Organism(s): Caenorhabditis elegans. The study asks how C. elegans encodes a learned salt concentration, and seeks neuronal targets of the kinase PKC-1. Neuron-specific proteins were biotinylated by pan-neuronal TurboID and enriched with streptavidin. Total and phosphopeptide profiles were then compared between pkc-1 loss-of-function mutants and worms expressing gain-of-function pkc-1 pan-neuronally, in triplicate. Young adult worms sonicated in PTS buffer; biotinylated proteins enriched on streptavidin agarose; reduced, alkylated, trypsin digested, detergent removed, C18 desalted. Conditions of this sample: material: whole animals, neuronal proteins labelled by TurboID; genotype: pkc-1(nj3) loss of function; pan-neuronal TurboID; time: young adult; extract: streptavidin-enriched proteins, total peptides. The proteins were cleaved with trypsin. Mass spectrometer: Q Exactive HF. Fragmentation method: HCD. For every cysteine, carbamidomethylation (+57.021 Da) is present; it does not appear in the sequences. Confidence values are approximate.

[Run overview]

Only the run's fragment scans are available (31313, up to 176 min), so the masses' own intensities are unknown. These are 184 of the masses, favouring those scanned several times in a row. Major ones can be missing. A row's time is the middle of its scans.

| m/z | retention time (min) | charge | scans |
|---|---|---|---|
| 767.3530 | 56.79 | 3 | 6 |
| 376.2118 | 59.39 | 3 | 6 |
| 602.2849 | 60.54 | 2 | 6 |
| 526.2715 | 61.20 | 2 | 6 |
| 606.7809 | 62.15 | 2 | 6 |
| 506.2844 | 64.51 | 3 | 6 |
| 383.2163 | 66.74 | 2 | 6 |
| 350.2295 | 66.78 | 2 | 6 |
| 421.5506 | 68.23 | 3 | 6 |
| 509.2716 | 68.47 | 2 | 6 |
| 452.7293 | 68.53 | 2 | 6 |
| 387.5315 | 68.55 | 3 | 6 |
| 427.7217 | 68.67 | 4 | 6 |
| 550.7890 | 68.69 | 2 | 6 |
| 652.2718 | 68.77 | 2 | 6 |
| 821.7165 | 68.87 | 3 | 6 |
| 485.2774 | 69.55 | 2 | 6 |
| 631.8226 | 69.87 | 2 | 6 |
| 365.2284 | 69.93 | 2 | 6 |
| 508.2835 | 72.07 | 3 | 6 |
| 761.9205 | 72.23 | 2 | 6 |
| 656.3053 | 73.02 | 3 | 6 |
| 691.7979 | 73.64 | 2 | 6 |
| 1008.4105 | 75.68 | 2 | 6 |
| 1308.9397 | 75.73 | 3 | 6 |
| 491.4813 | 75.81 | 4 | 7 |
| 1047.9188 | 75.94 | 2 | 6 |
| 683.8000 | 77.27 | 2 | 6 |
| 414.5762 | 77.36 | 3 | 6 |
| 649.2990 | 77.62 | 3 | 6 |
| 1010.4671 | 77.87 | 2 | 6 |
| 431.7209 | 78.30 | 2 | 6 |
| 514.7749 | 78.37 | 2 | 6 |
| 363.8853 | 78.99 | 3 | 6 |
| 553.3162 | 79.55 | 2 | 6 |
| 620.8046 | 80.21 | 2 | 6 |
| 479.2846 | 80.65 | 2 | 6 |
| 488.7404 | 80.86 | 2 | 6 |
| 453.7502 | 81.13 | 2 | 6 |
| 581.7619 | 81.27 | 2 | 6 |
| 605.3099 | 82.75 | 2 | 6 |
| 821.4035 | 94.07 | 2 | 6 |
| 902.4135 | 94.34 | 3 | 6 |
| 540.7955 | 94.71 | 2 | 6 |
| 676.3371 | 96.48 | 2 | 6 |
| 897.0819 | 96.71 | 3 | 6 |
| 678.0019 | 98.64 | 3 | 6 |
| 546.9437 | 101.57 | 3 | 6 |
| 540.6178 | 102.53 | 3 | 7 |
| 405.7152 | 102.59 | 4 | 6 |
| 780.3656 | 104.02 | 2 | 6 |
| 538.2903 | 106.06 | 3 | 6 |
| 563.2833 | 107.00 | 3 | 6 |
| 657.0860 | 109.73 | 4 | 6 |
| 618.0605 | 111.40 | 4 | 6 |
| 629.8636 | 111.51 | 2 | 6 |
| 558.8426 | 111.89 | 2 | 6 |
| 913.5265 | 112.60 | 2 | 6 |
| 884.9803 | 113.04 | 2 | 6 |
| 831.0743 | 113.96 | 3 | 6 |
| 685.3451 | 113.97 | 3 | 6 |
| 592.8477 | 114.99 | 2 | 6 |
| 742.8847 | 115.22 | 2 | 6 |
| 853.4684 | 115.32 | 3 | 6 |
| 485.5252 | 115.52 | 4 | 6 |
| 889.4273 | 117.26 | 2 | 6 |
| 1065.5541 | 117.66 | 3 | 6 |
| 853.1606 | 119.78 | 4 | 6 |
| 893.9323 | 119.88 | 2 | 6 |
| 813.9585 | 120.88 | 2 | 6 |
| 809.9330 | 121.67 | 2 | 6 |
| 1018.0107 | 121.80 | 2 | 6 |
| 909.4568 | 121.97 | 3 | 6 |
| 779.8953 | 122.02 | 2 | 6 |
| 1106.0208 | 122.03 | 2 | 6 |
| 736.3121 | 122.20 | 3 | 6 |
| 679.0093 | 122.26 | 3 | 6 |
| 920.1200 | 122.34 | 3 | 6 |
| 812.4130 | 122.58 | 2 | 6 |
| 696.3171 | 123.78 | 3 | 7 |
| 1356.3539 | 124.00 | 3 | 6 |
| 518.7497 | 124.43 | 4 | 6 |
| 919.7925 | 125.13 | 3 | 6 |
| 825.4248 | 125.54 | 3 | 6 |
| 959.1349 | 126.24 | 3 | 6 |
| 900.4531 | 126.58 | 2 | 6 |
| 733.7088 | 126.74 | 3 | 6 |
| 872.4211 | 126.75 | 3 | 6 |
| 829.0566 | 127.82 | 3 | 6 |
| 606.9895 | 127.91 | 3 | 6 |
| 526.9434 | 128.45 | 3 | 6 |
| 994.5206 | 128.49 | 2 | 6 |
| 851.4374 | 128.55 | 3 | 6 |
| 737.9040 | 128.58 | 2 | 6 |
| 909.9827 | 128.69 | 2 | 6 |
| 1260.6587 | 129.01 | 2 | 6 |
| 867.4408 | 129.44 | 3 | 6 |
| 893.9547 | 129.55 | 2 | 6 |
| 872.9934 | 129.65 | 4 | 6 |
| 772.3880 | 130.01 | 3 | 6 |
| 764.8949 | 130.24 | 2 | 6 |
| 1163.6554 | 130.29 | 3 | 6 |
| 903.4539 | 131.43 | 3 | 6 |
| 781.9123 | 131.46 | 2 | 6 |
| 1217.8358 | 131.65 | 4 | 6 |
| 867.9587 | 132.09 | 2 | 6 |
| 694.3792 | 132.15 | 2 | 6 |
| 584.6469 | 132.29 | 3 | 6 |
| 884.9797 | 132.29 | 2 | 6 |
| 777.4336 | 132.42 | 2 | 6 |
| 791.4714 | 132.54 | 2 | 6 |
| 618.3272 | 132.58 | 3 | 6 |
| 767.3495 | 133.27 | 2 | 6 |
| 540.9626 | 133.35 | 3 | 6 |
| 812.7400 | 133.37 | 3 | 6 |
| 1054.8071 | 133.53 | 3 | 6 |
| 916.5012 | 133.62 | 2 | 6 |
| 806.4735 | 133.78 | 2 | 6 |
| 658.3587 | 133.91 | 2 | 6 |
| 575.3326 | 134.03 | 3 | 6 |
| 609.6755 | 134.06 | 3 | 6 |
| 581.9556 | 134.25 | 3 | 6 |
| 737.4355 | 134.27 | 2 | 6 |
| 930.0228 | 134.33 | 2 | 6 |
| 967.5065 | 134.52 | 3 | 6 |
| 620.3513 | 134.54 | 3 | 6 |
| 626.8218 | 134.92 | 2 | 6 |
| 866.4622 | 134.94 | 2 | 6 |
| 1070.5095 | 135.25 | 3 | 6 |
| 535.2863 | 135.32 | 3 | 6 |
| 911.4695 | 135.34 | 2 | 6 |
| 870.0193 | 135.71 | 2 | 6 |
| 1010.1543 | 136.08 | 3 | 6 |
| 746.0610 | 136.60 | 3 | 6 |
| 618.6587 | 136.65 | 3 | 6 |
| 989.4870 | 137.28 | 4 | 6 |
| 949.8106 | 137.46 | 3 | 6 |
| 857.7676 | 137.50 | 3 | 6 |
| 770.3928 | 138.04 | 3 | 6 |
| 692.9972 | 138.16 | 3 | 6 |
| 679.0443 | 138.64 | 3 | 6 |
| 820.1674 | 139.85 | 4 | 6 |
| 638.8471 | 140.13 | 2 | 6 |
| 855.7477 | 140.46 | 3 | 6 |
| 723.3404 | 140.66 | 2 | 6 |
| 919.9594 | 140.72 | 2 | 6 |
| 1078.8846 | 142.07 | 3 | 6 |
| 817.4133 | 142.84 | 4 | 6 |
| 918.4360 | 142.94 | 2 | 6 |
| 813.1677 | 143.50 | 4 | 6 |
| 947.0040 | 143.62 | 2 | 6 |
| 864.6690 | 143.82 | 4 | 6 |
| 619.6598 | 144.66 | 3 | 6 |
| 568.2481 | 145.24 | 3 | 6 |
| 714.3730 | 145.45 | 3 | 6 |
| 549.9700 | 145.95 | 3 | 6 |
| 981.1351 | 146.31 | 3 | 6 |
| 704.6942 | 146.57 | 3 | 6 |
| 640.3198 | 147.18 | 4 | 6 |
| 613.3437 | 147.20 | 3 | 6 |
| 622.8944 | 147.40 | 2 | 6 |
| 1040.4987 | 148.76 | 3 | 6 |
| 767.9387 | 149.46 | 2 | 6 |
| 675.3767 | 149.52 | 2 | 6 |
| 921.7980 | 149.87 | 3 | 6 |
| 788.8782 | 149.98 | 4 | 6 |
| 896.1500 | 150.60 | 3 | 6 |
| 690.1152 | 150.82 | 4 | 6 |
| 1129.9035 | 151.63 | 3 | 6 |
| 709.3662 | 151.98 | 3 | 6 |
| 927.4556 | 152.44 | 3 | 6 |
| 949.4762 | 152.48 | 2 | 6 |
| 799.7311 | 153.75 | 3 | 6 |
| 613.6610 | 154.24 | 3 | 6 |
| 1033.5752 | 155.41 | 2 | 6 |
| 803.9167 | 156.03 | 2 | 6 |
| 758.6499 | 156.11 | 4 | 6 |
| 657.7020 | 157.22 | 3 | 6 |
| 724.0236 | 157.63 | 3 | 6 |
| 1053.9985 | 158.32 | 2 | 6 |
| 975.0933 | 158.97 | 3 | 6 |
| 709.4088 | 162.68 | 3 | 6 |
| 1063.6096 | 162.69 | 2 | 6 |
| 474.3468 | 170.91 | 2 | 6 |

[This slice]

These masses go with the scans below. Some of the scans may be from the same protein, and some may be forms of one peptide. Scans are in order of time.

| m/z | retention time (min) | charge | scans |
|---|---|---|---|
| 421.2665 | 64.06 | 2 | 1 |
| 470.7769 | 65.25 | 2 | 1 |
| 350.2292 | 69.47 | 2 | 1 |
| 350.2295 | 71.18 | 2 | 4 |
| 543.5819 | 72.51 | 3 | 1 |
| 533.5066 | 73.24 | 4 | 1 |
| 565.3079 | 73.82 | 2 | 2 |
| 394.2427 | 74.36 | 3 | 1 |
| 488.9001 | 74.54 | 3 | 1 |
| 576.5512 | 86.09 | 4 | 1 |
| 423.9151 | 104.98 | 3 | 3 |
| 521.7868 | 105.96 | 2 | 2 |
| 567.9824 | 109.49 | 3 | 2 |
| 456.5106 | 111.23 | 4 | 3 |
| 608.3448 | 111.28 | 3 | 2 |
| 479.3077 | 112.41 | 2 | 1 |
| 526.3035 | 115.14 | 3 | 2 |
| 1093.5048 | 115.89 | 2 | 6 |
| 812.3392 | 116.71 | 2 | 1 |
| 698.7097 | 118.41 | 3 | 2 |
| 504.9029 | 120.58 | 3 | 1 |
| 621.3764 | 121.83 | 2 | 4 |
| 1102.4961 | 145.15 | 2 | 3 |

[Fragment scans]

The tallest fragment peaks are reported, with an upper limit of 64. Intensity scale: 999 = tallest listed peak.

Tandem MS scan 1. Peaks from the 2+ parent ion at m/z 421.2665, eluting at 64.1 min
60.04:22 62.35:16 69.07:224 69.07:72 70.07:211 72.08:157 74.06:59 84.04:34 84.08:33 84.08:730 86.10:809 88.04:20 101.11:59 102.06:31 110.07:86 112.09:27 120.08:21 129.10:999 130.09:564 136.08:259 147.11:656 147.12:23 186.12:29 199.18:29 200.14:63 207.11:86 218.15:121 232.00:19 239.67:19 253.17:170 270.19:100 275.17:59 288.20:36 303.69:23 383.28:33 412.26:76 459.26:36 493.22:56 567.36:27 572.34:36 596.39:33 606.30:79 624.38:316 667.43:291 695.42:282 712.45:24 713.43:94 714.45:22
Proposed peptide: IRLPSGAK [near certain]
Annotation:
* 60.04 = S immonium
* 70.07 = P immonium
* 84.08 = K-NH3 immonium
* 86.10 = L/I immonium
* 101.11 = K immonium
* 112.09 = R-NH3 immonium
* 129.10 = y1-H2O
* 130.09 = y1-NH3
* 147.11 = y1
* 200.14 = y2-H2O
* 218.15 = y2
* 253.17 = b2-NH3
* 270.19 = b2
* 275.17 = y3
* 303.69 = b6-H2O^2
* 383.28 = b3
* 412.26 = parent-H2O^2
* 459.26 = y5
* 567.36 = b5
* 572.34 = y6
* 596.39 = a6
* 624.38 = b6
* 667.43 = a7
* 695.42 = b7

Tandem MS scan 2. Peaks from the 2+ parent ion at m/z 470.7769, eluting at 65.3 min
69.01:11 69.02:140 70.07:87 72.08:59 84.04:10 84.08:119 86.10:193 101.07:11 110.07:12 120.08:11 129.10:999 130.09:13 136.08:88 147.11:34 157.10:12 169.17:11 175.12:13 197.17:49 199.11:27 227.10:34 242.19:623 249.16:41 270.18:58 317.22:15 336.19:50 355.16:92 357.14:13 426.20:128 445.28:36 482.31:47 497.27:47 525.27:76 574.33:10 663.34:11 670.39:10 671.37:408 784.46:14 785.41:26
Proposed peptide: no peptide assigned

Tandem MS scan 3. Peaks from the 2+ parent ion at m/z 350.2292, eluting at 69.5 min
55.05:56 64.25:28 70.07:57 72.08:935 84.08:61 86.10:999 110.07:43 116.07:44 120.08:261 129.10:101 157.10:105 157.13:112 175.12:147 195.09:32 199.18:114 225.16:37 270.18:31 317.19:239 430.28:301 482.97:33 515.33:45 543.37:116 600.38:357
Proposed peptide: VGLIAAR [likely]
Annotation:
* 72.08 = V immonium
* 86.10 = L/I immonium
* 129.10 = a2
* 157.10 = b2
* 175.12 = y1
* 270.18 = b3
* 317.19 = y3
* 430.28 = y4
* 543.37 = y5
* 600.38 = y6

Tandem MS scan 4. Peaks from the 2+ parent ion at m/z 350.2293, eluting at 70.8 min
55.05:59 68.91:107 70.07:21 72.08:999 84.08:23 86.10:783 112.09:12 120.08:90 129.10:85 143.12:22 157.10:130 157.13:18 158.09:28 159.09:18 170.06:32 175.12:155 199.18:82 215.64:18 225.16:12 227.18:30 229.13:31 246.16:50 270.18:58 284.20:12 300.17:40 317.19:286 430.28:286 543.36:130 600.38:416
Proposed peptide: VGLIAAR [very likely]
Annotation:
* 72.08 = V immonium
* 86.10 = L/I immonium
* 112.09 = R-NH3 immonium
* 129.10 = a2
* 157.10 = b2
* 158.09 = y1-NH3
* 175.12 = y1
* 199.18 = int(LI-CO)
* 215.64 = y4^2
* 227.18 = int(LI)
* 229.13 = y2-NH3
* 246.16 = y2
* 270.18 = b3
* 284.20 = int(GLI)
* 300.17 = y3-NH3
* 317.19 = y3
* 430.28 = y4
* 543.36 = y5
* 600.38 = y6

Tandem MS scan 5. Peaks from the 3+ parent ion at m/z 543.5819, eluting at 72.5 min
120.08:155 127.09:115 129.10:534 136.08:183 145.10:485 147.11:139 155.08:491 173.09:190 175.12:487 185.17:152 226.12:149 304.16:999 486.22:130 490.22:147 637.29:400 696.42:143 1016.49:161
Proposed peptide: TAPGGNDHEIFADER [very likely]
Annotation:
* 120.08 = F immonium
* 145.10 = a2
* 155.08 = b2-H2O
* 173.09 = b2
* 175.12 = y1
* 226.12 = int(APG)
* 304.16 = y2
* 486.22 = y13^3
* 490.22 = y4
* 637.29 = y5
* 1016.49 = y8

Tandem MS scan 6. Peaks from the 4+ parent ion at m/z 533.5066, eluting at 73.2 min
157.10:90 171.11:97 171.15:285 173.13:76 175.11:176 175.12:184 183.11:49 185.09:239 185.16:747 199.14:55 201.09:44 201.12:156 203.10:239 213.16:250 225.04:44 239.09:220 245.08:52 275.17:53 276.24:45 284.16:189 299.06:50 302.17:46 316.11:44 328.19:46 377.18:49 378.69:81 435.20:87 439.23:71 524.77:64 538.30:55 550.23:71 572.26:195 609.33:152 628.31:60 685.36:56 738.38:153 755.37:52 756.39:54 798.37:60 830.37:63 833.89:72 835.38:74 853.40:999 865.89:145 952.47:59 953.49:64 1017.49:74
Proposed peptide: TTVVAAEGM[Oxidation]HTGQFIHCGAK [very likely]
Annotation:
* 175.11 = a2
* 185.09 = b2-H2O
* 201.12 = y2-NH3
* 203.10 = b2
* 275.17 = y3
* 284.16 = b3-H2O
* 302.17 = b3
* 435.20 = y4
* 572.26 = y5
* 628.31 = y11^2
* 798.37 = y15-CH4SO^2
* 830.37 = y15^2
* 833.89 = y16-CH4SO^2
* 865.89 = y16^2
* 1017.49 = y9
Likely co-fragmented peptide: LVDEAVTYR, charge 2, m/z 533.28; its peaks: y1 175.12, b2 213.16, b3 328.19, y3 439.23, y4 538.30, y5 609.33, y6 738.38, y7 853.40, y8 952.47

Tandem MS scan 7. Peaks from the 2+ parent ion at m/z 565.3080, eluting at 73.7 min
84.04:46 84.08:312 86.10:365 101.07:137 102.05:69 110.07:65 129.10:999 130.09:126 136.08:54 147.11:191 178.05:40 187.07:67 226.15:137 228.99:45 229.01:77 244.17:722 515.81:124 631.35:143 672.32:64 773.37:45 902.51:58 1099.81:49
Proposed peptide: no reliable match

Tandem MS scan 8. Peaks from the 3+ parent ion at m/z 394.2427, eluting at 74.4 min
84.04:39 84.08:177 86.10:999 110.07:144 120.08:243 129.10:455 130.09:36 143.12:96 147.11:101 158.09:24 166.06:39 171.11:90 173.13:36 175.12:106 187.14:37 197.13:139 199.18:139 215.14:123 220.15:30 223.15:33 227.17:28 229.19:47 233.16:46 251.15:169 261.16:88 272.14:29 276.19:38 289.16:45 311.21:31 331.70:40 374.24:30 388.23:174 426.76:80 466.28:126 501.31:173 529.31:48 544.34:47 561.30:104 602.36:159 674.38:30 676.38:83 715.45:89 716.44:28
Proposed peptide: SKIHLTLVNR [near certain]
Annotation:
* 84.08 = K-NH3 immonium
* 86.10 = L/I immonium
* 110.07 = H immonium
* 158.09 = y1-NH3
* 175.12 = y1
* 187.14 = int(LT-CO)
* 197.13 = int(LT-H2O)
* 215.14 = int(LT)
* 223.15 = int(IH-CO)
* 251.15 = int(IH)
* 272.14 = y2-NH3
* 289.16 = y2
* 311.21 = b3-H2O
* 331.70 = b6-H2O^2
* 388.23 = y3
* 426.76 = y7^2
* 466.28 = b4
* 501.31 = y4
* 602.36 = y5
* 715.45 = y6

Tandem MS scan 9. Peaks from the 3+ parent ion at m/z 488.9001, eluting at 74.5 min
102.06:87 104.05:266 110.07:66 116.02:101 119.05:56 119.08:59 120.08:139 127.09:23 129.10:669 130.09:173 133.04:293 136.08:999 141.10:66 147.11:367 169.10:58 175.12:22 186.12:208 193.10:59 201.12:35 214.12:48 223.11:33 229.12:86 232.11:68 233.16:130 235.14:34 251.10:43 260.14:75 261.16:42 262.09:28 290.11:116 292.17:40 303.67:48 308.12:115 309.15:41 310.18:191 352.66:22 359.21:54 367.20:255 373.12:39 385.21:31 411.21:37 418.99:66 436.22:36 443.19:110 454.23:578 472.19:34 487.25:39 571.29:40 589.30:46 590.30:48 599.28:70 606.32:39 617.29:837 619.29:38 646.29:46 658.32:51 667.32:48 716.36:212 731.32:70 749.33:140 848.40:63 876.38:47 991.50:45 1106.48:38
Proposed peptide: MKVETCVYSGYK [near certain]
Annotation:
* 102.06 = E immonium
* 104.05 = M immonium
* 129.10 = y1-H2O
* 130.09 = y1-NH3
* 133.04 = C(cam) immonium
* 136.08 = Y immonium
* 147.11 = y1
* 201.12 = int(VE-CO)
* 223.11 = int(YS-CO)
* 229.12 = int(VE)
* 251.10 = int(YS)
* 260.14 = b2
* 262.09 = int(TC)
* 290.11 = int(YSG-H2O)
* 292.17 = y2-H2O
* 308.12 = int(YSG)
* 309.15 = y5^2
* 310.18 = y2
* 359.21 = b3
* 367.20 = y3
* 436.22 = y4-H2O
* 454.23 = y4
* 571.29 = b5-H2O
* 589.30 = b5
* 599.28 = y5-H2O
* 617.29 = y5
* 658.32 = y11-H2O^2
* 667.32 = y11^2
* 716.36 = y6
* 731.32 = b6-H2O
* 749.33 = b6
* 848.40 = b7
* 876.38 = y7
* 1106.48 = y9

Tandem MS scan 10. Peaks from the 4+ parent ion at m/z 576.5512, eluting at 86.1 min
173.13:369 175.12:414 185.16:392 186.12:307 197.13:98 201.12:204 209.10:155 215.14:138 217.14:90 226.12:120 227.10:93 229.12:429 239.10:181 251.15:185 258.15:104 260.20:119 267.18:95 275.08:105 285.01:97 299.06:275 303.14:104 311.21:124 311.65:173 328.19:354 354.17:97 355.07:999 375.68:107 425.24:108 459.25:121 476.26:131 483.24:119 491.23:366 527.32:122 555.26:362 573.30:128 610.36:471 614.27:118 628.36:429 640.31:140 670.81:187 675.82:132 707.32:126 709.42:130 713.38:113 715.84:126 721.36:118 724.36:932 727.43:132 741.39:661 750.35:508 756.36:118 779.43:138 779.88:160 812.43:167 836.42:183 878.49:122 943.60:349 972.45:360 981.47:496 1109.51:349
Proposed peptide: GKVELTVEPAGIHCAPANFHR [near certain]
Annotation:
* 173.13 = int(TV-CO)
* 175.12 = y1
* 186.12 = b2
* 197.13 = int(LT-H2O)
* 201.12 = int(TV)
* 215.14 = int(LT)
* 226.12 = int(PAG)
* 227.10 = int(EP)
* 229.12 = int(VE)
* 251.15 = int(IH)
* 267.18 = b3-H2O
* 459.25 = y3
* 476.26 = int(PAGIH)
* 483.24 = y13^3
* 527.32 = b5
* 555.26 = y9^2
* 573.30 = y4
* 610.36 = b6-H2O
* 628.36 = b6
* 640.31 = y11^2
* 675.82 = y12^2
* 709.42 = b7-H2O
* 715.84 = y13-NH3^2
* 724.36 = y13^2
* 727.43 = b7
* 741.39 = y6
* 779.88 = y14-H2O^2
* 812.43 = y7
* 972.45 = y8
* 1109.51 = y9

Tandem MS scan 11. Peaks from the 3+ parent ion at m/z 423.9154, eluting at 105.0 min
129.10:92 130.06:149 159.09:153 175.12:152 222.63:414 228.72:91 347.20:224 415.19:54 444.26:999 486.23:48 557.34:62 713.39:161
Proposed peptide: VKLDWALPTAR [very likely]
Annotation:
* 159.09 = W immonium
* 175.12 = y1
* 222.63 = y4^2
* 347.20 = y3
* 415.19 = int(LDW)
* 444.26 = y4
* 486.23 = int(LDWA)
* 557.34 = y5
* 713.39 = b6

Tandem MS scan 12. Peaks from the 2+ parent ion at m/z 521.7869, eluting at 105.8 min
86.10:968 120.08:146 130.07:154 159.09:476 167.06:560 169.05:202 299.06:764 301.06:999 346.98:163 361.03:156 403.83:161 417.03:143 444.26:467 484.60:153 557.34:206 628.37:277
Proposed peptide: LDWALPTAR [very likely]
Annotation:
* 86.10 = L/I immonium
* 159.09 = W immonium
* 444.26 = y4
* 557.34 = y5
* 628.37 = y6

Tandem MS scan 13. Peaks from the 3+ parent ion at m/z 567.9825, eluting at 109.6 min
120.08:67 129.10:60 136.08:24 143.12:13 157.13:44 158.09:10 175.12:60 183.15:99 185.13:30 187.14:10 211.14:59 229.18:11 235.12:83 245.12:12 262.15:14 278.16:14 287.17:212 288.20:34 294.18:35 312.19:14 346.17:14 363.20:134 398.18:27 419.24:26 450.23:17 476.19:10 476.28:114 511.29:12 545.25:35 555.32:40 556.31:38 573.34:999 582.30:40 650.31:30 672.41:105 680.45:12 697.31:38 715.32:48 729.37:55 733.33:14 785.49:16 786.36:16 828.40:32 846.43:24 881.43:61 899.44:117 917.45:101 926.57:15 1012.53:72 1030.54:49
Proposed peptide: LAPHYFSTIVPLTSR [near certain]
Annotation:
* 120.08 = F immonium
* 136.08 = Y immonium
* 157.13 = a2
* 158.09 = y1-NH3
* 175.12 = y1
* 183.15 = int(PL-CO)
* 185.13 = b2
* 211.14 = int(PL)
* 235.12 = int(PH)
* 245.12 = y2-NH3
* 262.15 = y2
* 278.16 = y5-H2O^2
* 287.17 = y5^2
* 294.18 = int(PLT-H2O)
* 312.19 = int(PLT)
* 346.17 = y3-NH3
* 363.20 = y3
* 398.18 = int(PHY)
* 419.24 = b4
* 450.23 = b8-H2O^2
* 476.28 = y4
* 545.25 = int(PHYF)
* 555.32 = y5-H2O
* 556.31 = y5-NH3
* 573.34 = y5
* 582.30 = b5
* 672.41 = y6
* 729.37 = b6
* 733.33 = int(PHYFST)
* 785.49 = y7
* 899.44 = b8-H2O
* 917.45 = b8
* 1012.53 = b9-H2O
* 1030.54 = b9

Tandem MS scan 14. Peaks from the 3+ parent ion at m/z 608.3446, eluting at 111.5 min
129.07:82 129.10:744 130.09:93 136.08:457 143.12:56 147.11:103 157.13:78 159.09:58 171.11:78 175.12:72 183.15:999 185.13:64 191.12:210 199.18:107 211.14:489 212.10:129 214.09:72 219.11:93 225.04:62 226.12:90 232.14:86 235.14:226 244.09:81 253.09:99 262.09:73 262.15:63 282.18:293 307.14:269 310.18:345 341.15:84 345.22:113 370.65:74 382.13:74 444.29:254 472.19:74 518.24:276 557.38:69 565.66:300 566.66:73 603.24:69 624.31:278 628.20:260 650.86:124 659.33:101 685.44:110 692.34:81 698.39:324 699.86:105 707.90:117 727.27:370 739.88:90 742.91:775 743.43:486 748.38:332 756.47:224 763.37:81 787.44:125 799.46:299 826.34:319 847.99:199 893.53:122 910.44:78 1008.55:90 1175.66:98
Proposed peptide: GAPLAIIAFRDPYKYK [very likely]
Annotation:
* 129.07 = b2
* 129.10 = y1-H2O
* 130.09 = y1-NH3
* 136.08 = Y immonium
* 147.11 = y1
* 226.12 = b3
* 282.18 = int(APL)
* 310.18 = y2
* 565.66 = y14^3
* 650.86 = y10^2
* 698.39 = y5
* 742.91 = y12^2
* 799.46 = y13^2
* 847.99 = y14^2

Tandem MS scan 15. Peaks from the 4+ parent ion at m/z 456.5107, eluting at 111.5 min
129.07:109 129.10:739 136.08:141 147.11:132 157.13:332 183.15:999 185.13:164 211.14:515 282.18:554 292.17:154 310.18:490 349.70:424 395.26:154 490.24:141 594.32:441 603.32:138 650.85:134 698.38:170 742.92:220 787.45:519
The same neutral mass as scan 14, in a different charge state and at about the same time. Shared peaks include scan 14's b2, y1, y2, y5, y10^2 and y12^2.
Proposed peptide: GAPLAIIAFRDPYKYK [very likely]
Annotation:
* 129.07 = b2
* 129.10 = y1-H2O
* 136.08 = Y immonium
* 147.11 = y1
* 282.18 = int(APL)
* 292.17 = y2-H2O
* 310.18 = y2
* 349.70 = y5^2
* 395.26 = int(PLAI)
* 490.24 = int(AFRD)
* 594.32 = y9^2
* 650.85 = y10^2
* 698.38 = y5
* 742.92 = y12^2

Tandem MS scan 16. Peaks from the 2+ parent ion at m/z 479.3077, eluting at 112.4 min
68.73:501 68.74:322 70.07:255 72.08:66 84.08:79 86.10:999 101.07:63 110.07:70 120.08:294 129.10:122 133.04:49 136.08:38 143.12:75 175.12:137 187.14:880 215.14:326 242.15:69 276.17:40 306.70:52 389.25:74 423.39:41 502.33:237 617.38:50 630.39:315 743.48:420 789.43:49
Proposed peptide: TLLQIITR [near certain]
Annotation:
* 86.10 = L/I immonium
* 101.07 = Q immonium
* 175.12 = y1
* 187.14 = a2
* 215.14 = b2
* 242.15 = int(LQ)
* 276.17 = y2
* 306.70 = y5-H2O^2
* 389.25 = y3
* 502.33 = y4
* 630.39 = y5
* 743.48 = y6

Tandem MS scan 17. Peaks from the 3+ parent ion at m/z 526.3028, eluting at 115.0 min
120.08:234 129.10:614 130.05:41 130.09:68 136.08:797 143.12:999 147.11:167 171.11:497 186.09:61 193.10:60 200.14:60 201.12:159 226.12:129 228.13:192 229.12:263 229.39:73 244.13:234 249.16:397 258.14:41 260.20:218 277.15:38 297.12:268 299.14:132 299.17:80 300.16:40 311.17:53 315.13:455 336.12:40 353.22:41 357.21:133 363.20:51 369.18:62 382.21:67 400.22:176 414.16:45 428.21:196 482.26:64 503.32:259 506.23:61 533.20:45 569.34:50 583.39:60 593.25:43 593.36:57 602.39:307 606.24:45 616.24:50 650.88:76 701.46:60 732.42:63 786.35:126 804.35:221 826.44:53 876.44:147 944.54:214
Proposed peptide: LYDKINEVVSGVLK [near certain]
Annotation:
* 129.10 = y1-H2O
* 130.09 = y1-NH3
* 136.08 = Y immonium
* 147.11 = y1
* 226.12 = int(VSG-H2O)
* 244.13 = int(VSG)
* 249.16 = a2
* 260.20 = y2
* 277.15 = b2
* 357.21 = int(DKI)
* 503.32 = y5
* 593.36 = y11^2
* 602.39 = y6
* 650.88 = y12^2
* 701.46 = y7
* 732.42 = y13^2
* 876.44 = b7
* 944.54 = y9

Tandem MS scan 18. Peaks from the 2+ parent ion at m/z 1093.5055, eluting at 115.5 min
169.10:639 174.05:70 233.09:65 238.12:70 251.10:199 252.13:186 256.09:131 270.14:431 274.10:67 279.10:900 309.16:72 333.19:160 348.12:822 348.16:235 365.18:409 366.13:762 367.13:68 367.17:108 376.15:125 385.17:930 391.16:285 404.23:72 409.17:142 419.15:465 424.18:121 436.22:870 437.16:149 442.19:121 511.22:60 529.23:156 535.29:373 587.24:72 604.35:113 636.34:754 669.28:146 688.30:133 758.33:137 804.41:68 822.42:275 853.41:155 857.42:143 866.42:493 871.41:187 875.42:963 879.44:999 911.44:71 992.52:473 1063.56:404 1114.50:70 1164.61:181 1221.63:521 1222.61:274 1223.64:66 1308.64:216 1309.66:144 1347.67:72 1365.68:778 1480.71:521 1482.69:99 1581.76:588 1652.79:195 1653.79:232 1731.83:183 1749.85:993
Proposed peptide: no peptide assigned

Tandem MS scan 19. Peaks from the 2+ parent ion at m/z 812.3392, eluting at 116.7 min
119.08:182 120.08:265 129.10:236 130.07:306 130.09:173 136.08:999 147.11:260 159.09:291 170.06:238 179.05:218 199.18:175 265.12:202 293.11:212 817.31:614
Proposed peptide: YETQWVPHSWMC [very likely]
Annotation:
* 136.08 = Y immonium
* 159.09 = W immonium
* 179.05 = y1
* 265.12 = a2
* 293.11 = b2
* 817.31 = y6

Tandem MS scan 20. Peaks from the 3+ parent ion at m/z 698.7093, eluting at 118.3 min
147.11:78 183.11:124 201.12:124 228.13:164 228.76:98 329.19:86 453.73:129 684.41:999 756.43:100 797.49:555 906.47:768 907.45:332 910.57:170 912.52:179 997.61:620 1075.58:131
Proposed peptide: KLGDLTQVGYLPTSLTMEK [very likely]
Annotation:
* 147.11 = y1
* 329.19 = int(TQV)
* 453.73 = y8^2
* 756.43 = b7
* 906.47 = y8
* 912.52 = b9
* 1075.58 = b10
Likely co-fragmented peptide: VTAQSIIPGILER, charge 2, m/z 698.91; its peaks: b2 201.12, y6 684.41, y7 797.49, y8 910.57, y9 997.61

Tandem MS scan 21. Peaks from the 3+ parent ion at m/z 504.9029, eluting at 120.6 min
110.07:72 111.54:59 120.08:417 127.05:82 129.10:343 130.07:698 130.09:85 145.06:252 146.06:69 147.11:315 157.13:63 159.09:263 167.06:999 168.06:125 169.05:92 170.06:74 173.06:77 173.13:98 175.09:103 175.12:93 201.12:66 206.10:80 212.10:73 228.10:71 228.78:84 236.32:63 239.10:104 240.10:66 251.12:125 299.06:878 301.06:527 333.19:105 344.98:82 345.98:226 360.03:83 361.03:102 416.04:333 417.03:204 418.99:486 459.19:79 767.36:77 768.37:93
Proposed peptide: unidentified

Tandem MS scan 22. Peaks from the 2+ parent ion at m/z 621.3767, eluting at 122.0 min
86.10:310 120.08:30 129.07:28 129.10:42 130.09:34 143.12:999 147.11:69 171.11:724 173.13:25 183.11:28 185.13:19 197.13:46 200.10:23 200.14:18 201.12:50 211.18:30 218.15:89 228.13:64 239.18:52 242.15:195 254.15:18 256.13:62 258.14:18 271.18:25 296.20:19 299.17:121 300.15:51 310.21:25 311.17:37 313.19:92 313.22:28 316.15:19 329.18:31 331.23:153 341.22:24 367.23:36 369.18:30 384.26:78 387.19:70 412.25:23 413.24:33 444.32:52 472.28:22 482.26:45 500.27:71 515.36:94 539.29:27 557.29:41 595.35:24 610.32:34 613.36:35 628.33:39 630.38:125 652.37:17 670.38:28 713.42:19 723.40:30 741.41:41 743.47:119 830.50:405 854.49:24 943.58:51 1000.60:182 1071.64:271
Proposed peptide: AVAGLSLDAILAK [near certain]
Annotation:
* 86.10 = L/I immonium
* 129.07 = int(AG)
* 129.10 = y1-H2O
* 130.09 = y1-NH3
* 143.12 = a2
* 147.11 = y1
* 171.11 = b2
* 185.13 = int(AI)
* 200.14 = y2-H2O
* 201.12 = y2-NH3
* 218.15 = y2
* 228.13 = int(VAG)
* 242.15 = b3
* 258.14 = int(GLS)
* 271.18 = a4
* 299.17 = b4
* 300.15 = int(LDA)
* 313.22 = y3-H2O
* 316.15 = int(SLD)
* 329.18 = int(AGLS)
* 331.23 = y3
* 341.22 = int(VAGL)
* 384.26 = a5
* 387.19 = int(SLDA)
* 412.25 = b5
* 413.24 = int(LDAI)
* 444.32 = y4
* 515.36 = y5
* 613.36 = y6-NH3
* 630.38 = y6
* 743.47 = y7
* 830.50 = y8
* 943.58 = y9
* 1000.60 = y10
* 1071.64 = y11

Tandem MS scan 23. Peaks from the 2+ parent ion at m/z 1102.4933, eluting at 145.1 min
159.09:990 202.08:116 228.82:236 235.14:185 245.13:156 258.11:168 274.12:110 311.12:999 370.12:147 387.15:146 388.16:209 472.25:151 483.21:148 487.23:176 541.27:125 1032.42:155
Proposed peptide: QEEINDYASPFINSWVYE [toss-up]
Annotation:
* 159.09 = W immonium
* 202.08 = int(NS)
* 245.13 = int(PF)
* 258.11 = b2
* 274.12 = int(SW)
* 311.12 = y2
* 370.12 = b3-NH3
* 387.15 = b3
* 388.16 = int(NSW)
* 472.25 = int(PFIN)
* 483.21 = b4-NH3
* 487.23 = int(NSWV)
* 1032.42 = b9-H2O

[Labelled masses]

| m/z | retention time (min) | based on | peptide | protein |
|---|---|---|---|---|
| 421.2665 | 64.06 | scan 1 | IRLPSGAK | rpl-8 |
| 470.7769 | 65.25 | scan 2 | unlabelled | - |
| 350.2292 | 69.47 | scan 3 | VGLIAAR (uncertain) | rpl-8, if the peptide is right |
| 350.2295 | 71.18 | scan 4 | VGLIAAR | rpl-8 |
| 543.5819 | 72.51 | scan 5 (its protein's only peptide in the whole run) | TAPGGNDHEIFADER | F52B11.2 (rests on one peptide) |
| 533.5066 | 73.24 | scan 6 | TTVVAAEGM[Oxidation]HTGQFIHCGAK | rpl-8 |
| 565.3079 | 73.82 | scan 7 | unlabelled | - |
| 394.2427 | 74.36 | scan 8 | SKIHLTLVNR | magu-3 |
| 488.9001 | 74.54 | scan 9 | MKVETCVYSGYK | rpl-24 |
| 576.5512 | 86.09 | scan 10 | GKVELTVEPAGIHCAPANFHR | magu-3 |
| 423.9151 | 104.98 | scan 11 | VKLDWALPTAR | vdac-1 |
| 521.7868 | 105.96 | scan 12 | LDWALPTAR | vdac-1 |
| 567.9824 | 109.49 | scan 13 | LAPHYFSTIVPLTSR | magu-3 |
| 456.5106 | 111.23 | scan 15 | GAPLAIIAFRDPYKYK | rpl-8 |
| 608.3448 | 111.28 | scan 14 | GAPLAIIAFRDPYKYK | rpl-8 |
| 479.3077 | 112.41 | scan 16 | TLLQIITR | drp-1 |
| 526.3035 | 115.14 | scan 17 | LYDKINEVVSGVLK | drp-1 |
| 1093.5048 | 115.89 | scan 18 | unlabelled | - |
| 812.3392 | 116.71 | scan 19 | YETQWVPHSWMC | magu-3 |
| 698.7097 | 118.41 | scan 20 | KLGDLTQVGYLPTSLTMEK | magu-3 |
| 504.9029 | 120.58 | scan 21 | unlabelled | - |
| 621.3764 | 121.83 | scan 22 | AVAGLSLDAILAK | rpl-24 |
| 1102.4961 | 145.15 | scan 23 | QEEINDYASPFINSWVYE (uncertain) | ndk-1, if the peptide is right |

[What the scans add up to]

- Scans 1, 4, 6, 14 and 15: 4 peptides of Large ribosomal subunit protein uL2 (rpl-8, Q9XVF7). These scans cover residues 55-70, 74-93, 148-155 and 235-241 of its 260 residues. Scan 3 may belong here too.
- Scans 8, 10, 13, 19 and 20: 5 peptides of Guanylate kinase-like domain-containing protein (magu-3, P91182). These scans cover residues 194-214, 256-274, 306-320, 441-450 and 468-479 of its 479 residues.
- Scans 9 and 22: 2 peptides of Large ribosomal subunit protein eL24 (rpl-24, O01868). These scans cover residues 1-12 and 84-96 of its 159 residues.
- Scans 11 and 12: 2 peptides of Probable voltage-dependent anion-selective channel (vdac-1, Q21752). These scans cover residues 115-125 of its 283 residues.
- Scans 16 and 17: 2 peptides of Dynamin-1-like protein drp-1 (drp-1, Q8WQC9). These scans cover residues 334-341 and 462-475 of its 712 residues.